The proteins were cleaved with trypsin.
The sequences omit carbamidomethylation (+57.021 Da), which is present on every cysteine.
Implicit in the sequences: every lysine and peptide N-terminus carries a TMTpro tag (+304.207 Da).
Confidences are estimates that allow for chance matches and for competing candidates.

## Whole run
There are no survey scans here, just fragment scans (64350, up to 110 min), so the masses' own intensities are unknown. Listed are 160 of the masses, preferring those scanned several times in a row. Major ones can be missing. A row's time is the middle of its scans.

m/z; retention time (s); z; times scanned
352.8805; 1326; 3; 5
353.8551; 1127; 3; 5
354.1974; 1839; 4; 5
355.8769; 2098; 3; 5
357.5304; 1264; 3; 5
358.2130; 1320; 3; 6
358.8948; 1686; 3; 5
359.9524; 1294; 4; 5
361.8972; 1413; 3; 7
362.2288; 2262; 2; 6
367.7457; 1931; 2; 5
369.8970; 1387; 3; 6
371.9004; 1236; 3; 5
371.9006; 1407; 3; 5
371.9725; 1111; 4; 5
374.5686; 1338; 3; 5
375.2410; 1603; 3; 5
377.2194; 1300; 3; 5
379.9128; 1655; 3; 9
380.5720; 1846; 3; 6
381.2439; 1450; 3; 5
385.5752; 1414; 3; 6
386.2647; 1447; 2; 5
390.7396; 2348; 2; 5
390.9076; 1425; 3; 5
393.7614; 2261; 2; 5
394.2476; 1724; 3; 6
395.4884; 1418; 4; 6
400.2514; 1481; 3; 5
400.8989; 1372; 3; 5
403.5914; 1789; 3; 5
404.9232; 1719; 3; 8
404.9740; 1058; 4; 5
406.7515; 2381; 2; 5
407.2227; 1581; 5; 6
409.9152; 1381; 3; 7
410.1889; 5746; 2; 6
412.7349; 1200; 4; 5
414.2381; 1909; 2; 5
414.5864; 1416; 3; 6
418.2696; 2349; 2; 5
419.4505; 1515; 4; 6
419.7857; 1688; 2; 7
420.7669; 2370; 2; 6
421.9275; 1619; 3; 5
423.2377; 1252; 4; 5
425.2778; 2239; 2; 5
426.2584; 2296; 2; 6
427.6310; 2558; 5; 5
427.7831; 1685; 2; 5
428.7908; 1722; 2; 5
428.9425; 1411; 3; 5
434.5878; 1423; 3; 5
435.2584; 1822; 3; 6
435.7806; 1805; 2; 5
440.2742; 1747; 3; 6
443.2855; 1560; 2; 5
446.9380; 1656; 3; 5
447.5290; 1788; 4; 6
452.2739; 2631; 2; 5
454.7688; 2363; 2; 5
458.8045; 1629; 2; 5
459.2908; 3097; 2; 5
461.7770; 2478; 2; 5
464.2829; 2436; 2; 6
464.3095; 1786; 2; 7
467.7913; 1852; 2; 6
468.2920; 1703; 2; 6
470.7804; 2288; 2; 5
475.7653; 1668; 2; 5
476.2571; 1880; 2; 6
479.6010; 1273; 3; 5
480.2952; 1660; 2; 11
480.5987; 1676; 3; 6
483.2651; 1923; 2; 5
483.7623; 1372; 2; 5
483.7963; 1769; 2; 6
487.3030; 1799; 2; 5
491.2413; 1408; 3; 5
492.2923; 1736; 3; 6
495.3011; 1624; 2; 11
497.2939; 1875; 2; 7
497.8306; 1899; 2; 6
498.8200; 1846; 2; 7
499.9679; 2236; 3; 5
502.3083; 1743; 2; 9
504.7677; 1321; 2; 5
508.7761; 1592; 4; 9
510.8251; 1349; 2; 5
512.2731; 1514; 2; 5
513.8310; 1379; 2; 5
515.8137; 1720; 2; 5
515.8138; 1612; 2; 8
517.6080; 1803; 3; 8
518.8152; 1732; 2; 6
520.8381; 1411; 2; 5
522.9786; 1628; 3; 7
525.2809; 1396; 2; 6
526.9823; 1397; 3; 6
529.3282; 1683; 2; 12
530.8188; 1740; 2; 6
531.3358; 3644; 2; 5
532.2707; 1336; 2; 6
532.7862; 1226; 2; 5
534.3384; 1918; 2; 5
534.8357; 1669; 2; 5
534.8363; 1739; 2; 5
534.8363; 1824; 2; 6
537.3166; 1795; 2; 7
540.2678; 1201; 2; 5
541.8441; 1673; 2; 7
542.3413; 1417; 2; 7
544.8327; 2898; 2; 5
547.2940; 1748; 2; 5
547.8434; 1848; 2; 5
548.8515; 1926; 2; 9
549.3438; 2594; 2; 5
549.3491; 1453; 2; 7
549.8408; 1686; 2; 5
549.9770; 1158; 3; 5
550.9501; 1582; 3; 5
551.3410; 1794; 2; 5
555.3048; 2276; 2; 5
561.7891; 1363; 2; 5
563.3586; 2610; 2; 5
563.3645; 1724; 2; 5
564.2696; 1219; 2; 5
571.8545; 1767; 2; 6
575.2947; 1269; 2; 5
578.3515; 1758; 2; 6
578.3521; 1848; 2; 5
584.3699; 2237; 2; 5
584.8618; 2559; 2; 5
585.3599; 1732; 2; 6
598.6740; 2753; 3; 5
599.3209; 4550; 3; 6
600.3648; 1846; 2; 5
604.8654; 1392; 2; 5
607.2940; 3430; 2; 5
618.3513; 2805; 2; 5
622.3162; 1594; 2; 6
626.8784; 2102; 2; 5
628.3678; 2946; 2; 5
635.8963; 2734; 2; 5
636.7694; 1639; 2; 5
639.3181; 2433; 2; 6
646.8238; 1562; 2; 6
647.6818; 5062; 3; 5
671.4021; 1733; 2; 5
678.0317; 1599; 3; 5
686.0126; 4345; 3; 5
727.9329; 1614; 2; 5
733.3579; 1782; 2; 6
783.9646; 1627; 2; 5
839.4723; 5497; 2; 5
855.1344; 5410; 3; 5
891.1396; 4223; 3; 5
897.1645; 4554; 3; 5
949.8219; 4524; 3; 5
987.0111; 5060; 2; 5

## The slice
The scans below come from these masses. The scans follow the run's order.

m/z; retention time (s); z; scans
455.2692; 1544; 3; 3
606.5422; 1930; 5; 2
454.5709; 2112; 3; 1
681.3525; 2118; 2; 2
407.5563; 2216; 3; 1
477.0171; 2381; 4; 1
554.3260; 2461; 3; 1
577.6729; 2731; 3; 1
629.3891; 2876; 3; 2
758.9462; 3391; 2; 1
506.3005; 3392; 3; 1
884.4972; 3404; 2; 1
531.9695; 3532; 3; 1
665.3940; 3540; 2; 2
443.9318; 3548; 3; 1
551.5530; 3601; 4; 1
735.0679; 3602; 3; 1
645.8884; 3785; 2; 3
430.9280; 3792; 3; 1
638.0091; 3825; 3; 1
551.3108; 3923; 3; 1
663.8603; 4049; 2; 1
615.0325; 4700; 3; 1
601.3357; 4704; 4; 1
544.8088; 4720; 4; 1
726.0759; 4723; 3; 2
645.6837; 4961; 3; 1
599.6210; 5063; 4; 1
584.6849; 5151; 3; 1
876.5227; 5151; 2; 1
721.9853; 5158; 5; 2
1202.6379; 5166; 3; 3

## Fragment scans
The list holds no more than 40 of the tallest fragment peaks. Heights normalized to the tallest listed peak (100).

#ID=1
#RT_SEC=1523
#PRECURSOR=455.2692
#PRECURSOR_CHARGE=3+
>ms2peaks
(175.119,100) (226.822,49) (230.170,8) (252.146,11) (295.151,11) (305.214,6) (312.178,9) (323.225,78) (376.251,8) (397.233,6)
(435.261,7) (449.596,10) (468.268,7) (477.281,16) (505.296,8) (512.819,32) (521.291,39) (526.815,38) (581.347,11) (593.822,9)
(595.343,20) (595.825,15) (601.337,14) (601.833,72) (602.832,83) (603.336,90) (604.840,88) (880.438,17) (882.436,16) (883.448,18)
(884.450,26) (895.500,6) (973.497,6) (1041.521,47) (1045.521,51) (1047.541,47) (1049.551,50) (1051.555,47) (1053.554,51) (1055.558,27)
Peptide: no confident match

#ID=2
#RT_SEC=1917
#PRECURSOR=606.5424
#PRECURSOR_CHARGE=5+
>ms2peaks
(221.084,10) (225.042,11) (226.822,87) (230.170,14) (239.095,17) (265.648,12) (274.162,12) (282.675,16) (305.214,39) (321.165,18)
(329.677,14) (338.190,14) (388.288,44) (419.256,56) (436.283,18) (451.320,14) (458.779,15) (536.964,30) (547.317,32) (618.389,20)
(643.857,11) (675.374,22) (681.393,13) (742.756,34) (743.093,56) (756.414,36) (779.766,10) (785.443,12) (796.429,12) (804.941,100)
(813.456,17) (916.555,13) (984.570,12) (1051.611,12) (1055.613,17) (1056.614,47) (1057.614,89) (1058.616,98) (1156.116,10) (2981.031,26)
Peptide: NQQQGQKPPQNQQPKPDR
Confidence in the match: 0.90
Peaks accounted for: tag ion 305.214; b1 419.256; y5++ 458.779; y11+++ 536.964; b2 547.317; internal GQK 618.389; y8++ 643.857; b3 675.374; y14+++ 742.756; y14+++ iso1 743.093; y10++ 756.414; y15+++ 785.443; y11-NH3++ 796.429; y11++ 804.941; y5 916.555

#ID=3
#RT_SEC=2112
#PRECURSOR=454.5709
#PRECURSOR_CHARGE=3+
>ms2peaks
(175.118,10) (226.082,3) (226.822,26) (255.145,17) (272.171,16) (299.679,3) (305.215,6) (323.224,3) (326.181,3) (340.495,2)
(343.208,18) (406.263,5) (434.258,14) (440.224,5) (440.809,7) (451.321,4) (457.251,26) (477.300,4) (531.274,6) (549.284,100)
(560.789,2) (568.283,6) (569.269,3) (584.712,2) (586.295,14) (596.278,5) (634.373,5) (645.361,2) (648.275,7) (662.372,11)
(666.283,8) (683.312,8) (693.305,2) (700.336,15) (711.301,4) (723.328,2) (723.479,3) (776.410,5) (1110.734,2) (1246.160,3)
Peptide: EDLNENAPR
Confidence in the match: 0.99
Peaks accounted for: y1 175.118; y2-NH3 255.145; y2 272.171; tag ion 305.215; y3-NH3 326.181; y3 343.208; a1 406.263; b1 434.258; y4-NH3 440.224; y4 457.251; b2-H2O 531.274; b2 549.284; y5-H2O 568.283; y5-NH3 569.269; y5 586.295; a3 634.373; b3 662.372; y6-NH3 683.312; y6 700.336; b4 776.410

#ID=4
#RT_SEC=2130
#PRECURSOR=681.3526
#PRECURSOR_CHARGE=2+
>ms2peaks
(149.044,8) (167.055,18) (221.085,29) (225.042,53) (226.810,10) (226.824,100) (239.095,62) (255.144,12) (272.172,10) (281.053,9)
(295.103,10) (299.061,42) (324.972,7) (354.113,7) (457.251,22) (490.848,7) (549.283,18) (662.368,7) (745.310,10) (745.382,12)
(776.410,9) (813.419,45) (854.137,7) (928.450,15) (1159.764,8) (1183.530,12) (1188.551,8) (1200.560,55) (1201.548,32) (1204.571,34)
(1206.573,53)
Same neutral mass as scan 3, in a different charge state and at about the same time. The peaks in common include scan 3's b2, b3, b4, y2 and y4.
Peptide: EDLNENAPR
Confidence in the match: 0.99
Peaks accounted for: y2-NH3 255.144; y2 272.172; y4 457.251; b2 549.283; b3 662.368; b4 776.410; y7 813.419; y8 928.450

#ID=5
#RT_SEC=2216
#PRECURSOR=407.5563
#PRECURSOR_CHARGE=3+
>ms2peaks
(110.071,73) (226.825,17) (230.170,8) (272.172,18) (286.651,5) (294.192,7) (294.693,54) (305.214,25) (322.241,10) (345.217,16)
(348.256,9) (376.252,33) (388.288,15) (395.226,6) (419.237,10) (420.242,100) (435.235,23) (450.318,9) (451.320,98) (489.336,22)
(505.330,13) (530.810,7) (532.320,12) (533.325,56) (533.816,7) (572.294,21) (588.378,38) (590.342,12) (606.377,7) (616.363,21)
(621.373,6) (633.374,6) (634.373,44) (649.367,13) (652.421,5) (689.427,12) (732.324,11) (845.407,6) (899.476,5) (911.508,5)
Peptide: ALCHYPR
Confidence in the match: 0.99
Peaks accounted for: imm H 110.071; y2 272.172; y4++ 286.651; tag ion 305.214; a1 348.256; b1 376.252; y3 435.235; b2 489.336; y4 572.294; a3 621.373; b3 649.367; y5 732.324; y6 845.407

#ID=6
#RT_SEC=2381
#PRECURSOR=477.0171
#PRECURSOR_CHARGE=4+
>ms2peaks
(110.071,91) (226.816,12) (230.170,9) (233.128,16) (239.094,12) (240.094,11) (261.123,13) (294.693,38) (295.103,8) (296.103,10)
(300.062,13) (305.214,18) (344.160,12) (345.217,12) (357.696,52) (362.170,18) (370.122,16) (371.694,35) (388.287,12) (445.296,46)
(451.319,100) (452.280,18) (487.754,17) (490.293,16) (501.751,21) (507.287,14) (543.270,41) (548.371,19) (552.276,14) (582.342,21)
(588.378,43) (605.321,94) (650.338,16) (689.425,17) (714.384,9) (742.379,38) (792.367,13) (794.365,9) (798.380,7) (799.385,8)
Peptide: GQDHPYTLTHK
Confidence in the match: 0.99
Peaks accounted for: imm H 110.071; internal PY-CO 233.128; internal PY 261.123; y2++ 294.693; tag ion 305.214; internal PYT-H2O 344.160; y3++ 345.217; internal PYT 362.170; b4++ 371.694; y1 451.319; y5++ 452.280; b2 490.293; b6++ 501.751; b7-H2O++ 543.270; b7++ 552.276; y7++ 582.342; y2 588.378; b3 605.321; b9-H2O++ 650.338; y3 689.425; a4 714.384; b4 742.379

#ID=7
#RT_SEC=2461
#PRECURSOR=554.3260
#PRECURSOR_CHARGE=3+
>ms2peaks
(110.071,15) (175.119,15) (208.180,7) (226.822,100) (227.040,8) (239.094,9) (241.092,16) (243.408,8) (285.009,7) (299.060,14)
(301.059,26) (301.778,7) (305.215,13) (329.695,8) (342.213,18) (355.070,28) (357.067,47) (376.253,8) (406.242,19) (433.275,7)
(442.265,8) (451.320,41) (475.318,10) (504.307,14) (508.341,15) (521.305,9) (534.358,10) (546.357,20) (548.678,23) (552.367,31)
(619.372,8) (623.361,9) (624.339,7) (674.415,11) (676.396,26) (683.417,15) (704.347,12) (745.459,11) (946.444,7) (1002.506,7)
Peptide: AGLHQAGVDGK
Confidence in the match: 0.99
Peaks accounted for: imm H 110.071; tag ion 305.215; b4++ 342.213; b1 376.253; b5++ 406.242; b2 433.275; y1 451.320; y2 508.341; b3 546.357; y3 623.361; b4 683.417

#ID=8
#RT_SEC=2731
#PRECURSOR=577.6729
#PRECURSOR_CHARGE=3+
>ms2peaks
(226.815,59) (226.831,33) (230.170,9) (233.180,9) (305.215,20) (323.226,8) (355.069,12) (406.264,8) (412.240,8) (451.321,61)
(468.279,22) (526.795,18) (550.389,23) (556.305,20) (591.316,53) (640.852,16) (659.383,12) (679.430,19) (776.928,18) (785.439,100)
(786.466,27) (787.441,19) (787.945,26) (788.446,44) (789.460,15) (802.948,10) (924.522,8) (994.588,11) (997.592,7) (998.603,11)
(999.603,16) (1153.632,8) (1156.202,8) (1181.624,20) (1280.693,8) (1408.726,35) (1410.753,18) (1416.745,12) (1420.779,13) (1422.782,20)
Peptide: RGSAFTQEVK
Confidence in the match: 0.99
Peaks accounted for: tag ion 305.215; b5++ 412.240; y1 451.321; b7++ 526.795; y2 550.389; b8++ 591.316; b9++ 640.852; b4-NH3 659.383; y3 679.430; b6 924.522; a8 1153.632; b8 1181.624; b9 1280.693

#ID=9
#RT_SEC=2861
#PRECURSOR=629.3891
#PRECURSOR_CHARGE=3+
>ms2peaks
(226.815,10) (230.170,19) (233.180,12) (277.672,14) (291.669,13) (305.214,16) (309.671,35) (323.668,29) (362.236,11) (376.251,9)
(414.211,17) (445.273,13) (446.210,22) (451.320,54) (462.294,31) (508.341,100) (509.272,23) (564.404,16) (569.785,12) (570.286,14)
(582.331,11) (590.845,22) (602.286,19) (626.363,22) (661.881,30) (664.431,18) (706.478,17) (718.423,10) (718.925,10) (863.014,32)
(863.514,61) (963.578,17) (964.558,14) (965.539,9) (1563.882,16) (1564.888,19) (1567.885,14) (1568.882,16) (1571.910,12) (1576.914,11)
Peptide: AKDGAEAAIK
Confidence in the match: 0.99
Peaks accounted for: tag ion 305.214; b1 376.251; y6-NH3++ 445.273; y1 451.320; b3++ 462.294; y2 564.404; b6-NH3++ 582.331; b6++ 590.845; b7++ 626.363; b8++ 661.881; y4 706.478; b9++ 718.423; b9++ iso1 718.925; y7 963.578

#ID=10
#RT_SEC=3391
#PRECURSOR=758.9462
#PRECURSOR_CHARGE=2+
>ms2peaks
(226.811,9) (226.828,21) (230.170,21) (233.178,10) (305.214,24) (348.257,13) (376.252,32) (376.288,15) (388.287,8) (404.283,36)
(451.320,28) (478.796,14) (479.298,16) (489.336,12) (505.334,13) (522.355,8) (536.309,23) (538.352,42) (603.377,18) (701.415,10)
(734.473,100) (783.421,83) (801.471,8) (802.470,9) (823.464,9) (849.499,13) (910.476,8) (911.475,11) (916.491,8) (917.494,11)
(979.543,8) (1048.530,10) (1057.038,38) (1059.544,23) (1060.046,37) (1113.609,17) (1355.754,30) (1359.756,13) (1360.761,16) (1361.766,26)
Peptide: VTYDPVSK
Confidence in the match: 0.99
Peaks accounted for: tag ion 305.214; a1 376.288; b1 404.283; y1 451.320; b2 505.334; y2 538.352; y4 734.473; b4 783.421; y5 849.499; b6 979.543; y7 1113.609

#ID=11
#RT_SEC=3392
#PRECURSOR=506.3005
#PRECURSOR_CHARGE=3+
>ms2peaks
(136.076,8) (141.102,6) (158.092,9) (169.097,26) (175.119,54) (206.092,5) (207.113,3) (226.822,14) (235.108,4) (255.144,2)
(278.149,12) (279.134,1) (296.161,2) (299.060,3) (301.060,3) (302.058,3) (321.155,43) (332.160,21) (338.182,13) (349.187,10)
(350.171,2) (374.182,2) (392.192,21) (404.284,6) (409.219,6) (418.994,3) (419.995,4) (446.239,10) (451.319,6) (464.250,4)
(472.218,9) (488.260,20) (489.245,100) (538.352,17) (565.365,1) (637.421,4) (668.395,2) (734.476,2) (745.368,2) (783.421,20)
The same neutral mass as scan 10, at another charge and at about the same time. Recurring here: that scan's b1, b4, y1, y2 and y4.
Peptide: VTYDPVSK
Confidence in the match: 0.90
Peaks accounted for: imm Y 136.076; b1 404.284; y1 451.319; y2 538.352; y3 637.421; b3 668.395; y4 734.476; b4 783.421

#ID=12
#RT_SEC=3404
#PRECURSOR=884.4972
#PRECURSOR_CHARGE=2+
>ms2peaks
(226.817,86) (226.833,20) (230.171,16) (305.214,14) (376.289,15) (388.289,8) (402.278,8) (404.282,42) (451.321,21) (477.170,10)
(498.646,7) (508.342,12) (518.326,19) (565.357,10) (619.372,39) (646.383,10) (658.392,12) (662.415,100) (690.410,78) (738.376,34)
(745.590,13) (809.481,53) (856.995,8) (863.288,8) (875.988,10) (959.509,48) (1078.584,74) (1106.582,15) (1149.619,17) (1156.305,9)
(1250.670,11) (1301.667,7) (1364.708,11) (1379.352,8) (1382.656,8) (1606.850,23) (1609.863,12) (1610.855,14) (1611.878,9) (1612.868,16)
Peptide: VNTAPGDFPGGK
Confidence in the match: 0.99
Peaks accounted for: tag ion 305.214; a1 376.289; b1 404.282; y1 451.321; y2 508.342; b2 518.326; y3 565.357; b3 619.372; y4 662.415; b4 690.410; y5 809.481; precursor-NH3++ 875.988; b7 959.509; y8 1078.584; b8 1106.582; y9 1149.619; y10 1250.670; y11 1364.708

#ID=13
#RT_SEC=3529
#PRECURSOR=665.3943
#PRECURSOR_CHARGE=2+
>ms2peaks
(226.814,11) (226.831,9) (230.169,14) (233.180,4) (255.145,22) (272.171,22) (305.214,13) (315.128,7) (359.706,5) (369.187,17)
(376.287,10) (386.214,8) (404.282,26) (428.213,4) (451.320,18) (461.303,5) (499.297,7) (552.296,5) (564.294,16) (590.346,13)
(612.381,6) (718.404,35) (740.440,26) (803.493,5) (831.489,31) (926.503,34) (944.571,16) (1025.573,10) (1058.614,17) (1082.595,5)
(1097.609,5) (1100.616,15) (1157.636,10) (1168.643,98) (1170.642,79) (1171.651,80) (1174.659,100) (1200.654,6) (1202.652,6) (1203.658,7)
Peptide: VGEQLLNPR
Confidence in the match: 0.99
Peaks accounted for: y2-NH3 255.145; y2 272.171; tag ion 305.214; internal GEQ 315.128; y3-NH3 369.187; a1 376.287; y3 386.214; b1 404.282; internal GEQL 428.213; b2 461.303; y4 499.297; b3 590.346; y5 612.381; b4 718.404; y6 740.440; a5 803.493; b5 831.489; y8 926.503; b6 944.571; b7 1058.614

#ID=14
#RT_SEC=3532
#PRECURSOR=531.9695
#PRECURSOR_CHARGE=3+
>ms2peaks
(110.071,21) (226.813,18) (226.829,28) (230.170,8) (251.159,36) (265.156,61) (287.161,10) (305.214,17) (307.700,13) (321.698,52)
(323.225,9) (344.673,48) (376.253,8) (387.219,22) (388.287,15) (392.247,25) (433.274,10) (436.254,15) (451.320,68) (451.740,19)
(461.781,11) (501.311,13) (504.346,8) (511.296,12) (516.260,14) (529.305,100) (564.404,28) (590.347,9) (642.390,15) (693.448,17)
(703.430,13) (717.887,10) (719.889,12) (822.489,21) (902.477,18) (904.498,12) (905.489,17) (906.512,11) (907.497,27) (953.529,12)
Peptide: MHDLLDNK
Confidence in the match: 0.90
Peaks accounted for: imm H 110.071; b2++ 287.161; tag ion 305.214; b3++ 344.673; b1 436.254; y1 451.320; y6++ 511.296

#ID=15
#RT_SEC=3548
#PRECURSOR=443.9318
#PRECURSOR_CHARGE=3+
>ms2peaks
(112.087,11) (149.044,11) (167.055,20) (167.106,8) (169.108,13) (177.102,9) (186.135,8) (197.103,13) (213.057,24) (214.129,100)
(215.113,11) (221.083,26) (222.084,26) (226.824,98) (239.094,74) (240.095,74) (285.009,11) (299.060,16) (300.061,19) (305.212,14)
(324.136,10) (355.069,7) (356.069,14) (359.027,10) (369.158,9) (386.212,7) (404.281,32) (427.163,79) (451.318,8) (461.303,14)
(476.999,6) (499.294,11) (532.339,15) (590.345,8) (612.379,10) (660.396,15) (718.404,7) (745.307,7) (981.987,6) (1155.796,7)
Same neutral mass as scan 13, in a different charge state and at about the same time. Shared peaks include that scan's b1, b2, b3, b4, y3, y4 and y5.
Peptide: VGEQLLNPR
Confidence in the match: 0.90
Peaks accounted for: imm R-NH3 112.087; tag ion 305.212; y3 386.212; b1 404.281; b2 461.303; y4 499.294; b3 590.345; y5 612.379; b4 718.404

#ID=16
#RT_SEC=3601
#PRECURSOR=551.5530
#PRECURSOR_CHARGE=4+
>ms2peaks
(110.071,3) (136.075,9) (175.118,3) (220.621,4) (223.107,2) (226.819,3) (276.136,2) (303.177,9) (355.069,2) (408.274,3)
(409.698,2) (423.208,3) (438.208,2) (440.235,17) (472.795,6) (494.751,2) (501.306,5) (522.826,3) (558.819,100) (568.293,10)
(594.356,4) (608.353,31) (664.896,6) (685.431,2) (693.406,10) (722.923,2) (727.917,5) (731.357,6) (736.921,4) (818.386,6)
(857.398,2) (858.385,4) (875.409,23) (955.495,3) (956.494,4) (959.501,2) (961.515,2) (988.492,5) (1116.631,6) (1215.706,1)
Peptide: RVAALEGDVLGSYQHGAR
Confidence in the match: 0.99
Peaks accounted for: imm H 110.071; imm Y 136.075; y1 175.118; y4++ 220.621; y5-NH3++ 276.136; y3 303.177; b5++ 408.274; y7++ 409.698; y4-NH3 423.208; y8++ 438.208; y4 440.235; b6++ 472.795; y9++ 494.751; b7++ 501.306; b8++ 558.819; y5 568.293; b9++ 608.353; b10++ 664.896; b4-NH3 685.431; b11++ 693.406; b12-H2O++ 727.917; y6 731.357; b12++ 736.921; y7 818.386; y8-H2O 857.398; y8-NH3 858.385; y8 875.409; y9 988.492; b8 1116.631; b9 1215.706

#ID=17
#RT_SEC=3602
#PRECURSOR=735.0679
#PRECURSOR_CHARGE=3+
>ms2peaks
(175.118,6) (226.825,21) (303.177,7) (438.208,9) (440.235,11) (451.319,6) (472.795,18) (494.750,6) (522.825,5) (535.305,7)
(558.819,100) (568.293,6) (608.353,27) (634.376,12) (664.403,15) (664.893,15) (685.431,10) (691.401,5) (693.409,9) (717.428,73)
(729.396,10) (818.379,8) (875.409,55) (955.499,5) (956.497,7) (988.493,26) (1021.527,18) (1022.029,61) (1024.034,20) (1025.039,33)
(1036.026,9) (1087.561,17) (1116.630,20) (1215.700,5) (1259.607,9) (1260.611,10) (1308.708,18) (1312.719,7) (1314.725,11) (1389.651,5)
The same neutral mass as scan 16, at another charge and at about the same time. Recurring here: that scan's y1, y3, y4, y5, y8, y8++, y9 and y9++.
Peptide: RVAALEGDVLGSYQHGAR
Confidence in the match: 0.99
Peaks accounted for: y1 175.118; y3 303.177; y8++ 438.208; y4 440.235; b6++ 472.795; y9++ 494.750; b8++ 558.819; y5 568.293; b9++ 608.353; b10++ 664.893; b4-NH3 685.431; b11++ 693.409; precursor-NH3+++ 729.396; y8 875.409; y9 988.493; y10 1087.561; b8 1116.630; b9 1215.700; y12 1259.607; y12 iso1 1260.611

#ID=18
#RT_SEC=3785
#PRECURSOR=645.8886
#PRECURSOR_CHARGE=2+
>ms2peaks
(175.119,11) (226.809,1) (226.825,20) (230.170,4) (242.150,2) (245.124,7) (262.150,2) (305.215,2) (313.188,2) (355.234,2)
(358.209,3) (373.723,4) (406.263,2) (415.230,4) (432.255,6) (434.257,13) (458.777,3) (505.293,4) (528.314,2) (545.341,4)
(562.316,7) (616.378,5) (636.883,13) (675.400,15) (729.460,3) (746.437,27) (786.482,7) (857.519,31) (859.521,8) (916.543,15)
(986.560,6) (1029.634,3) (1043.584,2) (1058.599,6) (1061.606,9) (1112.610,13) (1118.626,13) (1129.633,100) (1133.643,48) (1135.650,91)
Peptide: EAGLALGLSR
Confidence in the match: 0.99
Peaks accounted for: y1 175.119; internal AGL 242.150; y2-NH3 245.124; y2 262.150; tag ion 305.215; internal AGLA 313.188; internal GLAL 355.234; y3-NH3 358.209; a1 406.263; y4-NH3 415.230; y4 432.255; b1 434.257; b2 505.293; y5-NH3 528.314; y5 545.341; b3 562.316; y6 616.378; precursor-H2O++ 636.883; b4 675.400; y7 729.460; b5 746.437; y8 786.482; y9 857.519; b6 859.521; b7 916.543; b8 1029.634

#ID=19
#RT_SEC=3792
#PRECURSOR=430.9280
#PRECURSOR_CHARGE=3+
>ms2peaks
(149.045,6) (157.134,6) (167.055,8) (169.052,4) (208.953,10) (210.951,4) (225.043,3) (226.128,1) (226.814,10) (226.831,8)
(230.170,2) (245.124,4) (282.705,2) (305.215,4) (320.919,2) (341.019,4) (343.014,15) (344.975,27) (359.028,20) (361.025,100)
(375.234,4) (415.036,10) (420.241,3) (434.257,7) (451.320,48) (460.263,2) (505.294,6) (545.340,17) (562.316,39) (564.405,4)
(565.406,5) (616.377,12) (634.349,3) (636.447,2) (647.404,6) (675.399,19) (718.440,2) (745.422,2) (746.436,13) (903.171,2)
Same neutral mass as scan 18, in a different charge state and at about the same time. Recurring here: scan 18's b1, b2, b3, b4, b5, y5 and y6.
Peptide: EAGLALGLSR
Confidence in the match: 0.99
Peaks accounted for: y2-NH3 245.124; tag ion 305.215; y3 375.234; b1 434.257; b2 505.294; y5 545.340; b3 562.316; y6 616.377; a4 647.404; b4 675.399; a5 718.440; b5 746.436

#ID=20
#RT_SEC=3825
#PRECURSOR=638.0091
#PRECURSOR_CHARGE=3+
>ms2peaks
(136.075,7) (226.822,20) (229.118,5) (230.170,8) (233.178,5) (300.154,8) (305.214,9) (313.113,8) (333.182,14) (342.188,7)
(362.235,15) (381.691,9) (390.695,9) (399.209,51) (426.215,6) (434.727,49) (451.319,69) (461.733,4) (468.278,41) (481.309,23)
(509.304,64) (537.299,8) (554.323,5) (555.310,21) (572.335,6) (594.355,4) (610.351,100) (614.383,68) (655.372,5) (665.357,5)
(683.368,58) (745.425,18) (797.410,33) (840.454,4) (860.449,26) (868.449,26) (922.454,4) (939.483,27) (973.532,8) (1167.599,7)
Peptide: YSQNAALDMYK
Confidence in the match: 0.99
Peaks accounted for: imm Y 136.075; internal LD 229.118; internal ALD 300.154; tag ion 305.214; y1 451.319; b1 468.278; b2-H2O 537.299; b2 555.310; y2 614.383; a3 655.372; b3-H2O 665.357; b3 683.368; y3 745.425; b4 797.410; a5 840.454; y4 860.449; b5 868.449; b6-NH3 922.454; b6 939.483; y5 973.532; b8 1167.599

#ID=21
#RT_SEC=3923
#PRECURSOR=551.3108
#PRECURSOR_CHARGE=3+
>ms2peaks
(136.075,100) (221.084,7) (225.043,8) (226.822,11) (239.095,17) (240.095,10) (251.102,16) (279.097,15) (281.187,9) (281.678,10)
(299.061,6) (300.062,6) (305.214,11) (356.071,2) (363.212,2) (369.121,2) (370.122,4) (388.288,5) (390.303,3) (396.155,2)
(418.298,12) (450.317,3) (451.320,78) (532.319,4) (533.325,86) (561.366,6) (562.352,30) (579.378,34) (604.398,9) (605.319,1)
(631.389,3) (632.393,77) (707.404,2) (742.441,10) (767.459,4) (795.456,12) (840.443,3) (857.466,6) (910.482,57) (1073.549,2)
Peptide: LDVYDYQK
Confidence in the match: 0.99
Peaks accounted for: imm Y 136.075; internal YD-CO 251.102; internal YD 279.097; y2-NH3++ 281.678; tag ion 305.214; y3-NH3++ 363.212; a1 390.303; b1 418.298; y1 451.320; b2 533.325; y2-H2O 561.366; y2-NH3 562.352; y2 579.378; a3 604.398; b3 632.393; y3 742.441; a4 767.459; b4 795.456; y4-NH3 840.443; y4 857.466; b5 910.482; b6 1073.549

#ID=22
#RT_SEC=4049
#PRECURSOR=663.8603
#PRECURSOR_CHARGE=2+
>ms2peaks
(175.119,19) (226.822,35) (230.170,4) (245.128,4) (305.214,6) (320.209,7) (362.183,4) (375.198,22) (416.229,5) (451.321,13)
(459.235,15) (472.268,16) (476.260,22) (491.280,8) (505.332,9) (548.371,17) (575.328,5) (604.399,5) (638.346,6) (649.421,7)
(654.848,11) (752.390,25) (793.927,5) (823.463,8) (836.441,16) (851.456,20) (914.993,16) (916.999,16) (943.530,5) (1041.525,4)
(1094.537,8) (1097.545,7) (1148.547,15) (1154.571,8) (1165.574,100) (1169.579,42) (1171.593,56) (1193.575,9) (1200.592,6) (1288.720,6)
Peptide: GEFNVPFGR
Confidence in the match: 0.99
Peaks accounted for: y1 175.119; tag ion 305.214; y3-NH3 362.183; y4-NH3 459.235; y4 476.260; b2 491.280; y5 575.328; b3 638.346; precursor-H2O++ 654.848; b4 752.390; a5 823.463; y7 836.441; b5 851.456

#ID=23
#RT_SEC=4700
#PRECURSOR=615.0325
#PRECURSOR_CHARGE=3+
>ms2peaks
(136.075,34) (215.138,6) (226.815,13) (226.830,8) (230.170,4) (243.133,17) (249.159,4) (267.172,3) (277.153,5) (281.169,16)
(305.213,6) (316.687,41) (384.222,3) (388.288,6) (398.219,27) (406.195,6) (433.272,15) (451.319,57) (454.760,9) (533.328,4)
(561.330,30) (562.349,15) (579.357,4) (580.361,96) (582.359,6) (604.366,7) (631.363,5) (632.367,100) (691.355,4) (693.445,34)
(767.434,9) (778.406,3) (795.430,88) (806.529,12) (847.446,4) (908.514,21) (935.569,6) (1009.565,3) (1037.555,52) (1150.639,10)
Peptide: QQAYLELIEK
Confidence in the match: 0.99
Peaks accounted for: imm Y 136.075; internal LE-CO 215.138; internal LE 243.133; internal YL-CO 249.159; internal YL 277.153; tag ion 305.213; internal YLE 406.195; b1 433.272; y1 451.319; b2 561.330; y2-H2O 562.349; y2 580.361; a3 604.366; b3 632.367; y3 693.445; a4 767.434; b4-NH3 778.406; b4 795.430; y4 806.529; b5 908.514; y5 935.569; a6 1009.565; b6 1037.555; b7 1150.639

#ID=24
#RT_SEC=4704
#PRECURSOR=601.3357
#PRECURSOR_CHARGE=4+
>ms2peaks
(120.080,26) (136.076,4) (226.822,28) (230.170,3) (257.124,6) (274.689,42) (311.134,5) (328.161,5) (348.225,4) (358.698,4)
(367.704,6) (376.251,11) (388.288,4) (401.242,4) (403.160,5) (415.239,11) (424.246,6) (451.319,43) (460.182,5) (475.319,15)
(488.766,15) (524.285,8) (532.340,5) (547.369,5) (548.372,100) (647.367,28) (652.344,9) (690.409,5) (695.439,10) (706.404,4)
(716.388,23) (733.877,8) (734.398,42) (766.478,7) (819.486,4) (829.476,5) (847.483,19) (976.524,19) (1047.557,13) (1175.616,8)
Peptide: AVGDSLEAQQYGIAFPK
Confidence in the match: 0.99
Peaks accounted for: imm F 120.080; imm Y 136.076; internal QQ 257.124; y2++ 274.689; internal AQQ 328.161; y3++ 348.225; b1 376.251; y1 451.319; b2 475.319; b3 532.340; y2 548.372; b4 647.367; y3 695.439; a5 706.404; b5-H2O 716.388; b5 734.398; y4 766.478; a6 819.486; b6-H2O 829.476; b6 847.483; b7 976.524; b8 1047.557; b9 1175.616

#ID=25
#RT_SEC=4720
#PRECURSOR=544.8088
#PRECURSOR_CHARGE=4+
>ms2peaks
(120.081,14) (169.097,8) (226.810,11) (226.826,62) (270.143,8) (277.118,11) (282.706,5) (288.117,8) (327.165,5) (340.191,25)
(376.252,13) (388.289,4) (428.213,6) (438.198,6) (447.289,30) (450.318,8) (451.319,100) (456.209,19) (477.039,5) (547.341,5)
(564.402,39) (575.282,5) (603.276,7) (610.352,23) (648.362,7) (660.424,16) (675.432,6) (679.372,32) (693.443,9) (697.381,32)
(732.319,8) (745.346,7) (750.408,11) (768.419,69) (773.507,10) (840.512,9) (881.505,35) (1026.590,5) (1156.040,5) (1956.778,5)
Peptide: AAYSALPATGEFEIK
Confidence in the match: 0.99
Peaks accounted for: imm F 120.081; internal PA 169.097; internal PAT 270.143; internal EF 277.118; y2++ 282.706; internal TGE 288.117; internal PATG 327.165; b1 376.252; b2 447.289; y1 451.319; internal PATGE 456.209; y2 564.402; internal PATGEF 603.276; b3 610.352; y9++ 648.362; y3-H2O 675.432; b4-H2O 679.372; y3 693.443; b4 697.381; b5-H2O 750.408; b5 768.419; y4 840.512; b6 881.505; y6 1026.590

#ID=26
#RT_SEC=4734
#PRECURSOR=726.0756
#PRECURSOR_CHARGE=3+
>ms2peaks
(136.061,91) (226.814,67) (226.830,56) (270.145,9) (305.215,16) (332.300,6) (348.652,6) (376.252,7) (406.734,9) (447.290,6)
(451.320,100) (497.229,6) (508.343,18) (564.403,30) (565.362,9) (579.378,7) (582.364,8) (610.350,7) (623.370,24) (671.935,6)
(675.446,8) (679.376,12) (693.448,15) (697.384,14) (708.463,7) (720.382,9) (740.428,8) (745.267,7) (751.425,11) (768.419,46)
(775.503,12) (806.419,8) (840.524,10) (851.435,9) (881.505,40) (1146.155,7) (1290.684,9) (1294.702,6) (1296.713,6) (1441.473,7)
The same neutral mass as scan 25, at another charge and at about the same time. Recurring here: that scan's b3, b4, b5, b6, y1, y2, y3 and y4.
Peptide: AAYSALPATGEFEIK
Confidence in the match: 0.99
Peaks accounted for: internal PAT 270.145; tag ion 305.215; b1 376.252; b2 447.290; y1 451.320; y2 564.403; a3 582.364; b3 610.350; y3-H2O 675.446; b4-H2O 679.376; y3 693.448; b4 697.384; y11++ 740.428; b5 768.419; y4 840.524; b6 881.505

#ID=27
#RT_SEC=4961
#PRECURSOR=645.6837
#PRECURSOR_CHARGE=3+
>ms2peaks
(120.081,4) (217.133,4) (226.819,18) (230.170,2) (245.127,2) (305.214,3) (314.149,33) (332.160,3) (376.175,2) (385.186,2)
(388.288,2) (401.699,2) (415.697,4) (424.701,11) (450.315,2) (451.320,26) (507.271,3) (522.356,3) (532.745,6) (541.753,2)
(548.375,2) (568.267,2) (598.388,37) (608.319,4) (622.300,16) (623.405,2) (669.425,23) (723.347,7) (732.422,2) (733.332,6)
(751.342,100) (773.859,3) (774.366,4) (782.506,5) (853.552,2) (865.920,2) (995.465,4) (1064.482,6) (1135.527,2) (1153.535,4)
Peptide: SDDEPFSALAFK
Confidence in the match: 0.99
Peaks accounted for: imm F 120.081; internal PF-CO 217.133; internal PF 245.127; tag ion 305.214; internal PFS-H2O 314.149; internal PFS 332.160; y1 451.320; b2 507.271; y2 598.388; b3 622.300; y3 669.425; a4 723.347; b4-H2O 733.332; b4 751.342; y4 782.506; y5 853.552; b6 995.465; b7-H2O 1064.482; b8-H2O 1135.527; b8 1153.535

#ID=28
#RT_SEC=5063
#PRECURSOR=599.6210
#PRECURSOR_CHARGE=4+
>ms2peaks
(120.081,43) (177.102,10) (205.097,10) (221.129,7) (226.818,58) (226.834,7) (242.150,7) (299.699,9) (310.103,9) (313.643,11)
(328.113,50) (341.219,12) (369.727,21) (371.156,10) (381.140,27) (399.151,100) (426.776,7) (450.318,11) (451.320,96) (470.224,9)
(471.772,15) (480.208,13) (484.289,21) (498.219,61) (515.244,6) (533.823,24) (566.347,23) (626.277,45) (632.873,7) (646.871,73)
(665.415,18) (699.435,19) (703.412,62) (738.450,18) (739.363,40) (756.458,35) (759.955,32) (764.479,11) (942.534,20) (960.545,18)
Peptide: KDDVPEILIVVDK
Confidence in the match: 0.99
Peaks accounted for: b2++ 426.776; y1 451.320; b3++ 484.289; b4++ 533.823; y2 566.347; b6++ 646.871; y3 665.415; b7++ 703.412; b8++ 759.955; y4 764.479

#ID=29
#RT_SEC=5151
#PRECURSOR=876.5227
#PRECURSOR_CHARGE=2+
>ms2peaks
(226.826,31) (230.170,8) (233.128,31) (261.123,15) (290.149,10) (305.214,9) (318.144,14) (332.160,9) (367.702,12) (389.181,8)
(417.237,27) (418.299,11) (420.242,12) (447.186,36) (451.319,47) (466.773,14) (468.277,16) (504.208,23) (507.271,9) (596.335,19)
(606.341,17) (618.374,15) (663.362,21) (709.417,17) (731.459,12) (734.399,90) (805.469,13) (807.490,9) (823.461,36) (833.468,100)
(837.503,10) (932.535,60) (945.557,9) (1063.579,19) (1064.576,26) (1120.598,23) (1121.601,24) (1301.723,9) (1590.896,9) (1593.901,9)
Peptide: LEAIVDQLDK
Confidence in the match: 0.90
Peaks accounted for: tag ion 305.214; b1 418.299; y1 451.319; b3 618.374; b4 731.459; y4 807.490; b6 945.557; b9 1301.723

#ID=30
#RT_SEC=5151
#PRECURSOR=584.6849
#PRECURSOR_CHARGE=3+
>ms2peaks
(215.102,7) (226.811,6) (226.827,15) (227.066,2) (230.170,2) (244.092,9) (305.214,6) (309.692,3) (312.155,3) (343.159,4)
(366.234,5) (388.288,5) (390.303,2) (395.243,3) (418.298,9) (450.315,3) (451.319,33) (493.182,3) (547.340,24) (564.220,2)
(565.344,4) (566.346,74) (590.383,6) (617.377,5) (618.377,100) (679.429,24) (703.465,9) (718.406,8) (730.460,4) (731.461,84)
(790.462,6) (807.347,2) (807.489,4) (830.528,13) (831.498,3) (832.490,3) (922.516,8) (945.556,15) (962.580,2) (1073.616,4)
Same neutral mass as scan 29, in a different charge state and at about the same time. Recurring here: that scan's b1, b3, b4, b6, y1 and y4.
Peptide: LEAIVDQLDK
Confidence in the match: 0.99
Peaks accounted for: internal VD 215.102; internal DQ 244.092; tag ion 305.214; internal VDQ 343.159; a1 390.303; y4-H2O++ 395.243; b1 418.298; y1 451.319; b2 547.340; y2 566.346; a3 590.383; b3 618.377; y3 679.429; a4 703.465; b4 731.461; y4-NH3 790.462; y4 807.489; b5 830.528; y5 922.516; b6 945.556; b7 1073.616

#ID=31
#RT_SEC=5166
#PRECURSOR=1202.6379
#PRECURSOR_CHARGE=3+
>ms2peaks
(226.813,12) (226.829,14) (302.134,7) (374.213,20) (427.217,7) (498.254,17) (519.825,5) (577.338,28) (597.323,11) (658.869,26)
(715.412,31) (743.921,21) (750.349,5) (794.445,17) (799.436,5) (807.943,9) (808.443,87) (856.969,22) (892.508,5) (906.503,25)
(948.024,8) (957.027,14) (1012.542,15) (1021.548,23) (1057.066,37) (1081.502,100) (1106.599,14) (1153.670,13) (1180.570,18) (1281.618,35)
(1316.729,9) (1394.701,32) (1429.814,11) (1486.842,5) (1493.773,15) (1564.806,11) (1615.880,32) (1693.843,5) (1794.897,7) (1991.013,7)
Peptide: KTAEDYLGEPVTEAVITVPAYFNDAQR
Confidence in the match: 0.99
Peaks accounted for: internal TAE 302.134; y3 374.213; internal EPVT 427.217; internal PVTEA 498.254; b4++ 519.825; b5++ 577.338; internal PVTEAV 597.323; b6++ 658.869; b7++ 715.412; b8++ 743.921; y6 750.349; b9-H2O++ 799.436; b9++ 808.443; b10++ 856.969; b11++ 906.503; b12-H2O++ 948.024; b12++ 957.027; b13-H2O++ 1012.542; b13++ 1021.548; b14++ 1057.066; y9 1081.502; b15++ 1106.599; b5 1153.670; y10 1180.570; y11 1281.618; b6 1316.729; y12 1394.701; b7 1429.814; b8 1486.842; y13 1493.773; y14 1564.806; b9 1615.880; y15 1693.843; y16 1794.897; y18 1991.013

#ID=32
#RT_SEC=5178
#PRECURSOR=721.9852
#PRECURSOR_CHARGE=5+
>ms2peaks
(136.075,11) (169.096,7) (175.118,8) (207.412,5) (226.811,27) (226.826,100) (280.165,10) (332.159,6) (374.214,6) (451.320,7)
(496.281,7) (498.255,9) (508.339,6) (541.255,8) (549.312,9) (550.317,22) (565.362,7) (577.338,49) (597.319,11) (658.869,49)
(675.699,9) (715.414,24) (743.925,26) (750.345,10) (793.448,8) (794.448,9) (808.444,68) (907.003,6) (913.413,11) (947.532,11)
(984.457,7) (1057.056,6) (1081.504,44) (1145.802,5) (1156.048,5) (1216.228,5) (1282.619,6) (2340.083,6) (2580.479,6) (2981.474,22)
The same neutral mass as scan 31, at another charge and at about the same time. Shared peaks include that scan's b6++, b7++, b8++, b9++, b14++, y3, y6 and y9.
Peptide: KTAEDYLGEPVTEAVITVPAYFNDAQR
Confidence in the match: 0.90
Peaks accounted for: imm Y 136.075; internal PA 169.096; y1 175.118; internal PAY 332.159; y3 374.214; internal PVTEA 498.255; y9++ 541.255; b5++ 577.338; internal PVTEAV 597.319; b6++ 658.869; b7++ 715.414; b8++ 743.925; y6 750.345; b9++ 808.444; y7 913.413; y8 984.457; b14++ 1057.056; y9 1081.504

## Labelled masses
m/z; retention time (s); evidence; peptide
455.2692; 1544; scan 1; not assigned
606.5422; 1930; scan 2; NQQQGQKPPQNQQPKPDR
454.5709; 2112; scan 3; EDLNENAPR
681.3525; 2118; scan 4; EDLNENAPR
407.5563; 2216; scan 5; ALCHYPR
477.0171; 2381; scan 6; GQDHPYTLTHK
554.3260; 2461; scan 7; AGLHQAGVDGK
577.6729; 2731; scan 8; RGSAFTQEVK
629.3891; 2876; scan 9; AKDGAEAAIK
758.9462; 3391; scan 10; VTYDPVSK
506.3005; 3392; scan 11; VTYDPVSK
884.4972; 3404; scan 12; VNTAPGDFPGGK
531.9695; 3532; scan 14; MHDLLDNK
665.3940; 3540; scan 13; VGEQLLNPR
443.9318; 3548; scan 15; VGEQLLNPR
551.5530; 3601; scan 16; RVAALEGDVLGSYQHGAR
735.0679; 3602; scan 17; RVAALEGDVLGSYQHGAR
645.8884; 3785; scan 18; EAGLALGLSR
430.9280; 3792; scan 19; EAGLALGLSR
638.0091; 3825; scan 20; YSQNAALDMYK
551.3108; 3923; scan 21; LDVYDYQK
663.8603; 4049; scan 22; GEFNVPFGR
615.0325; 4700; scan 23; QQAYLELIEK
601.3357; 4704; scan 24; AVGDSLEAQQYGIAFPK
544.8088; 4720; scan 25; AAYSALPATGEFEIK
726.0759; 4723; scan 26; AAYSALPATGEFEIK
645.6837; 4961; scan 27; SDDEPFSALAFK
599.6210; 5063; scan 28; KDDVPEILIVVDK
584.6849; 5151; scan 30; LEAIVDQLDK
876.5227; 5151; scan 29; LEAIVDQLDK
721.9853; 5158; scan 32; KTAEDYLGEPVTEAVITVPAYFNDAQR
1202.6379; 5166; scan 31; KTAEDYLGEPVTEAVITVPAYFNDAQR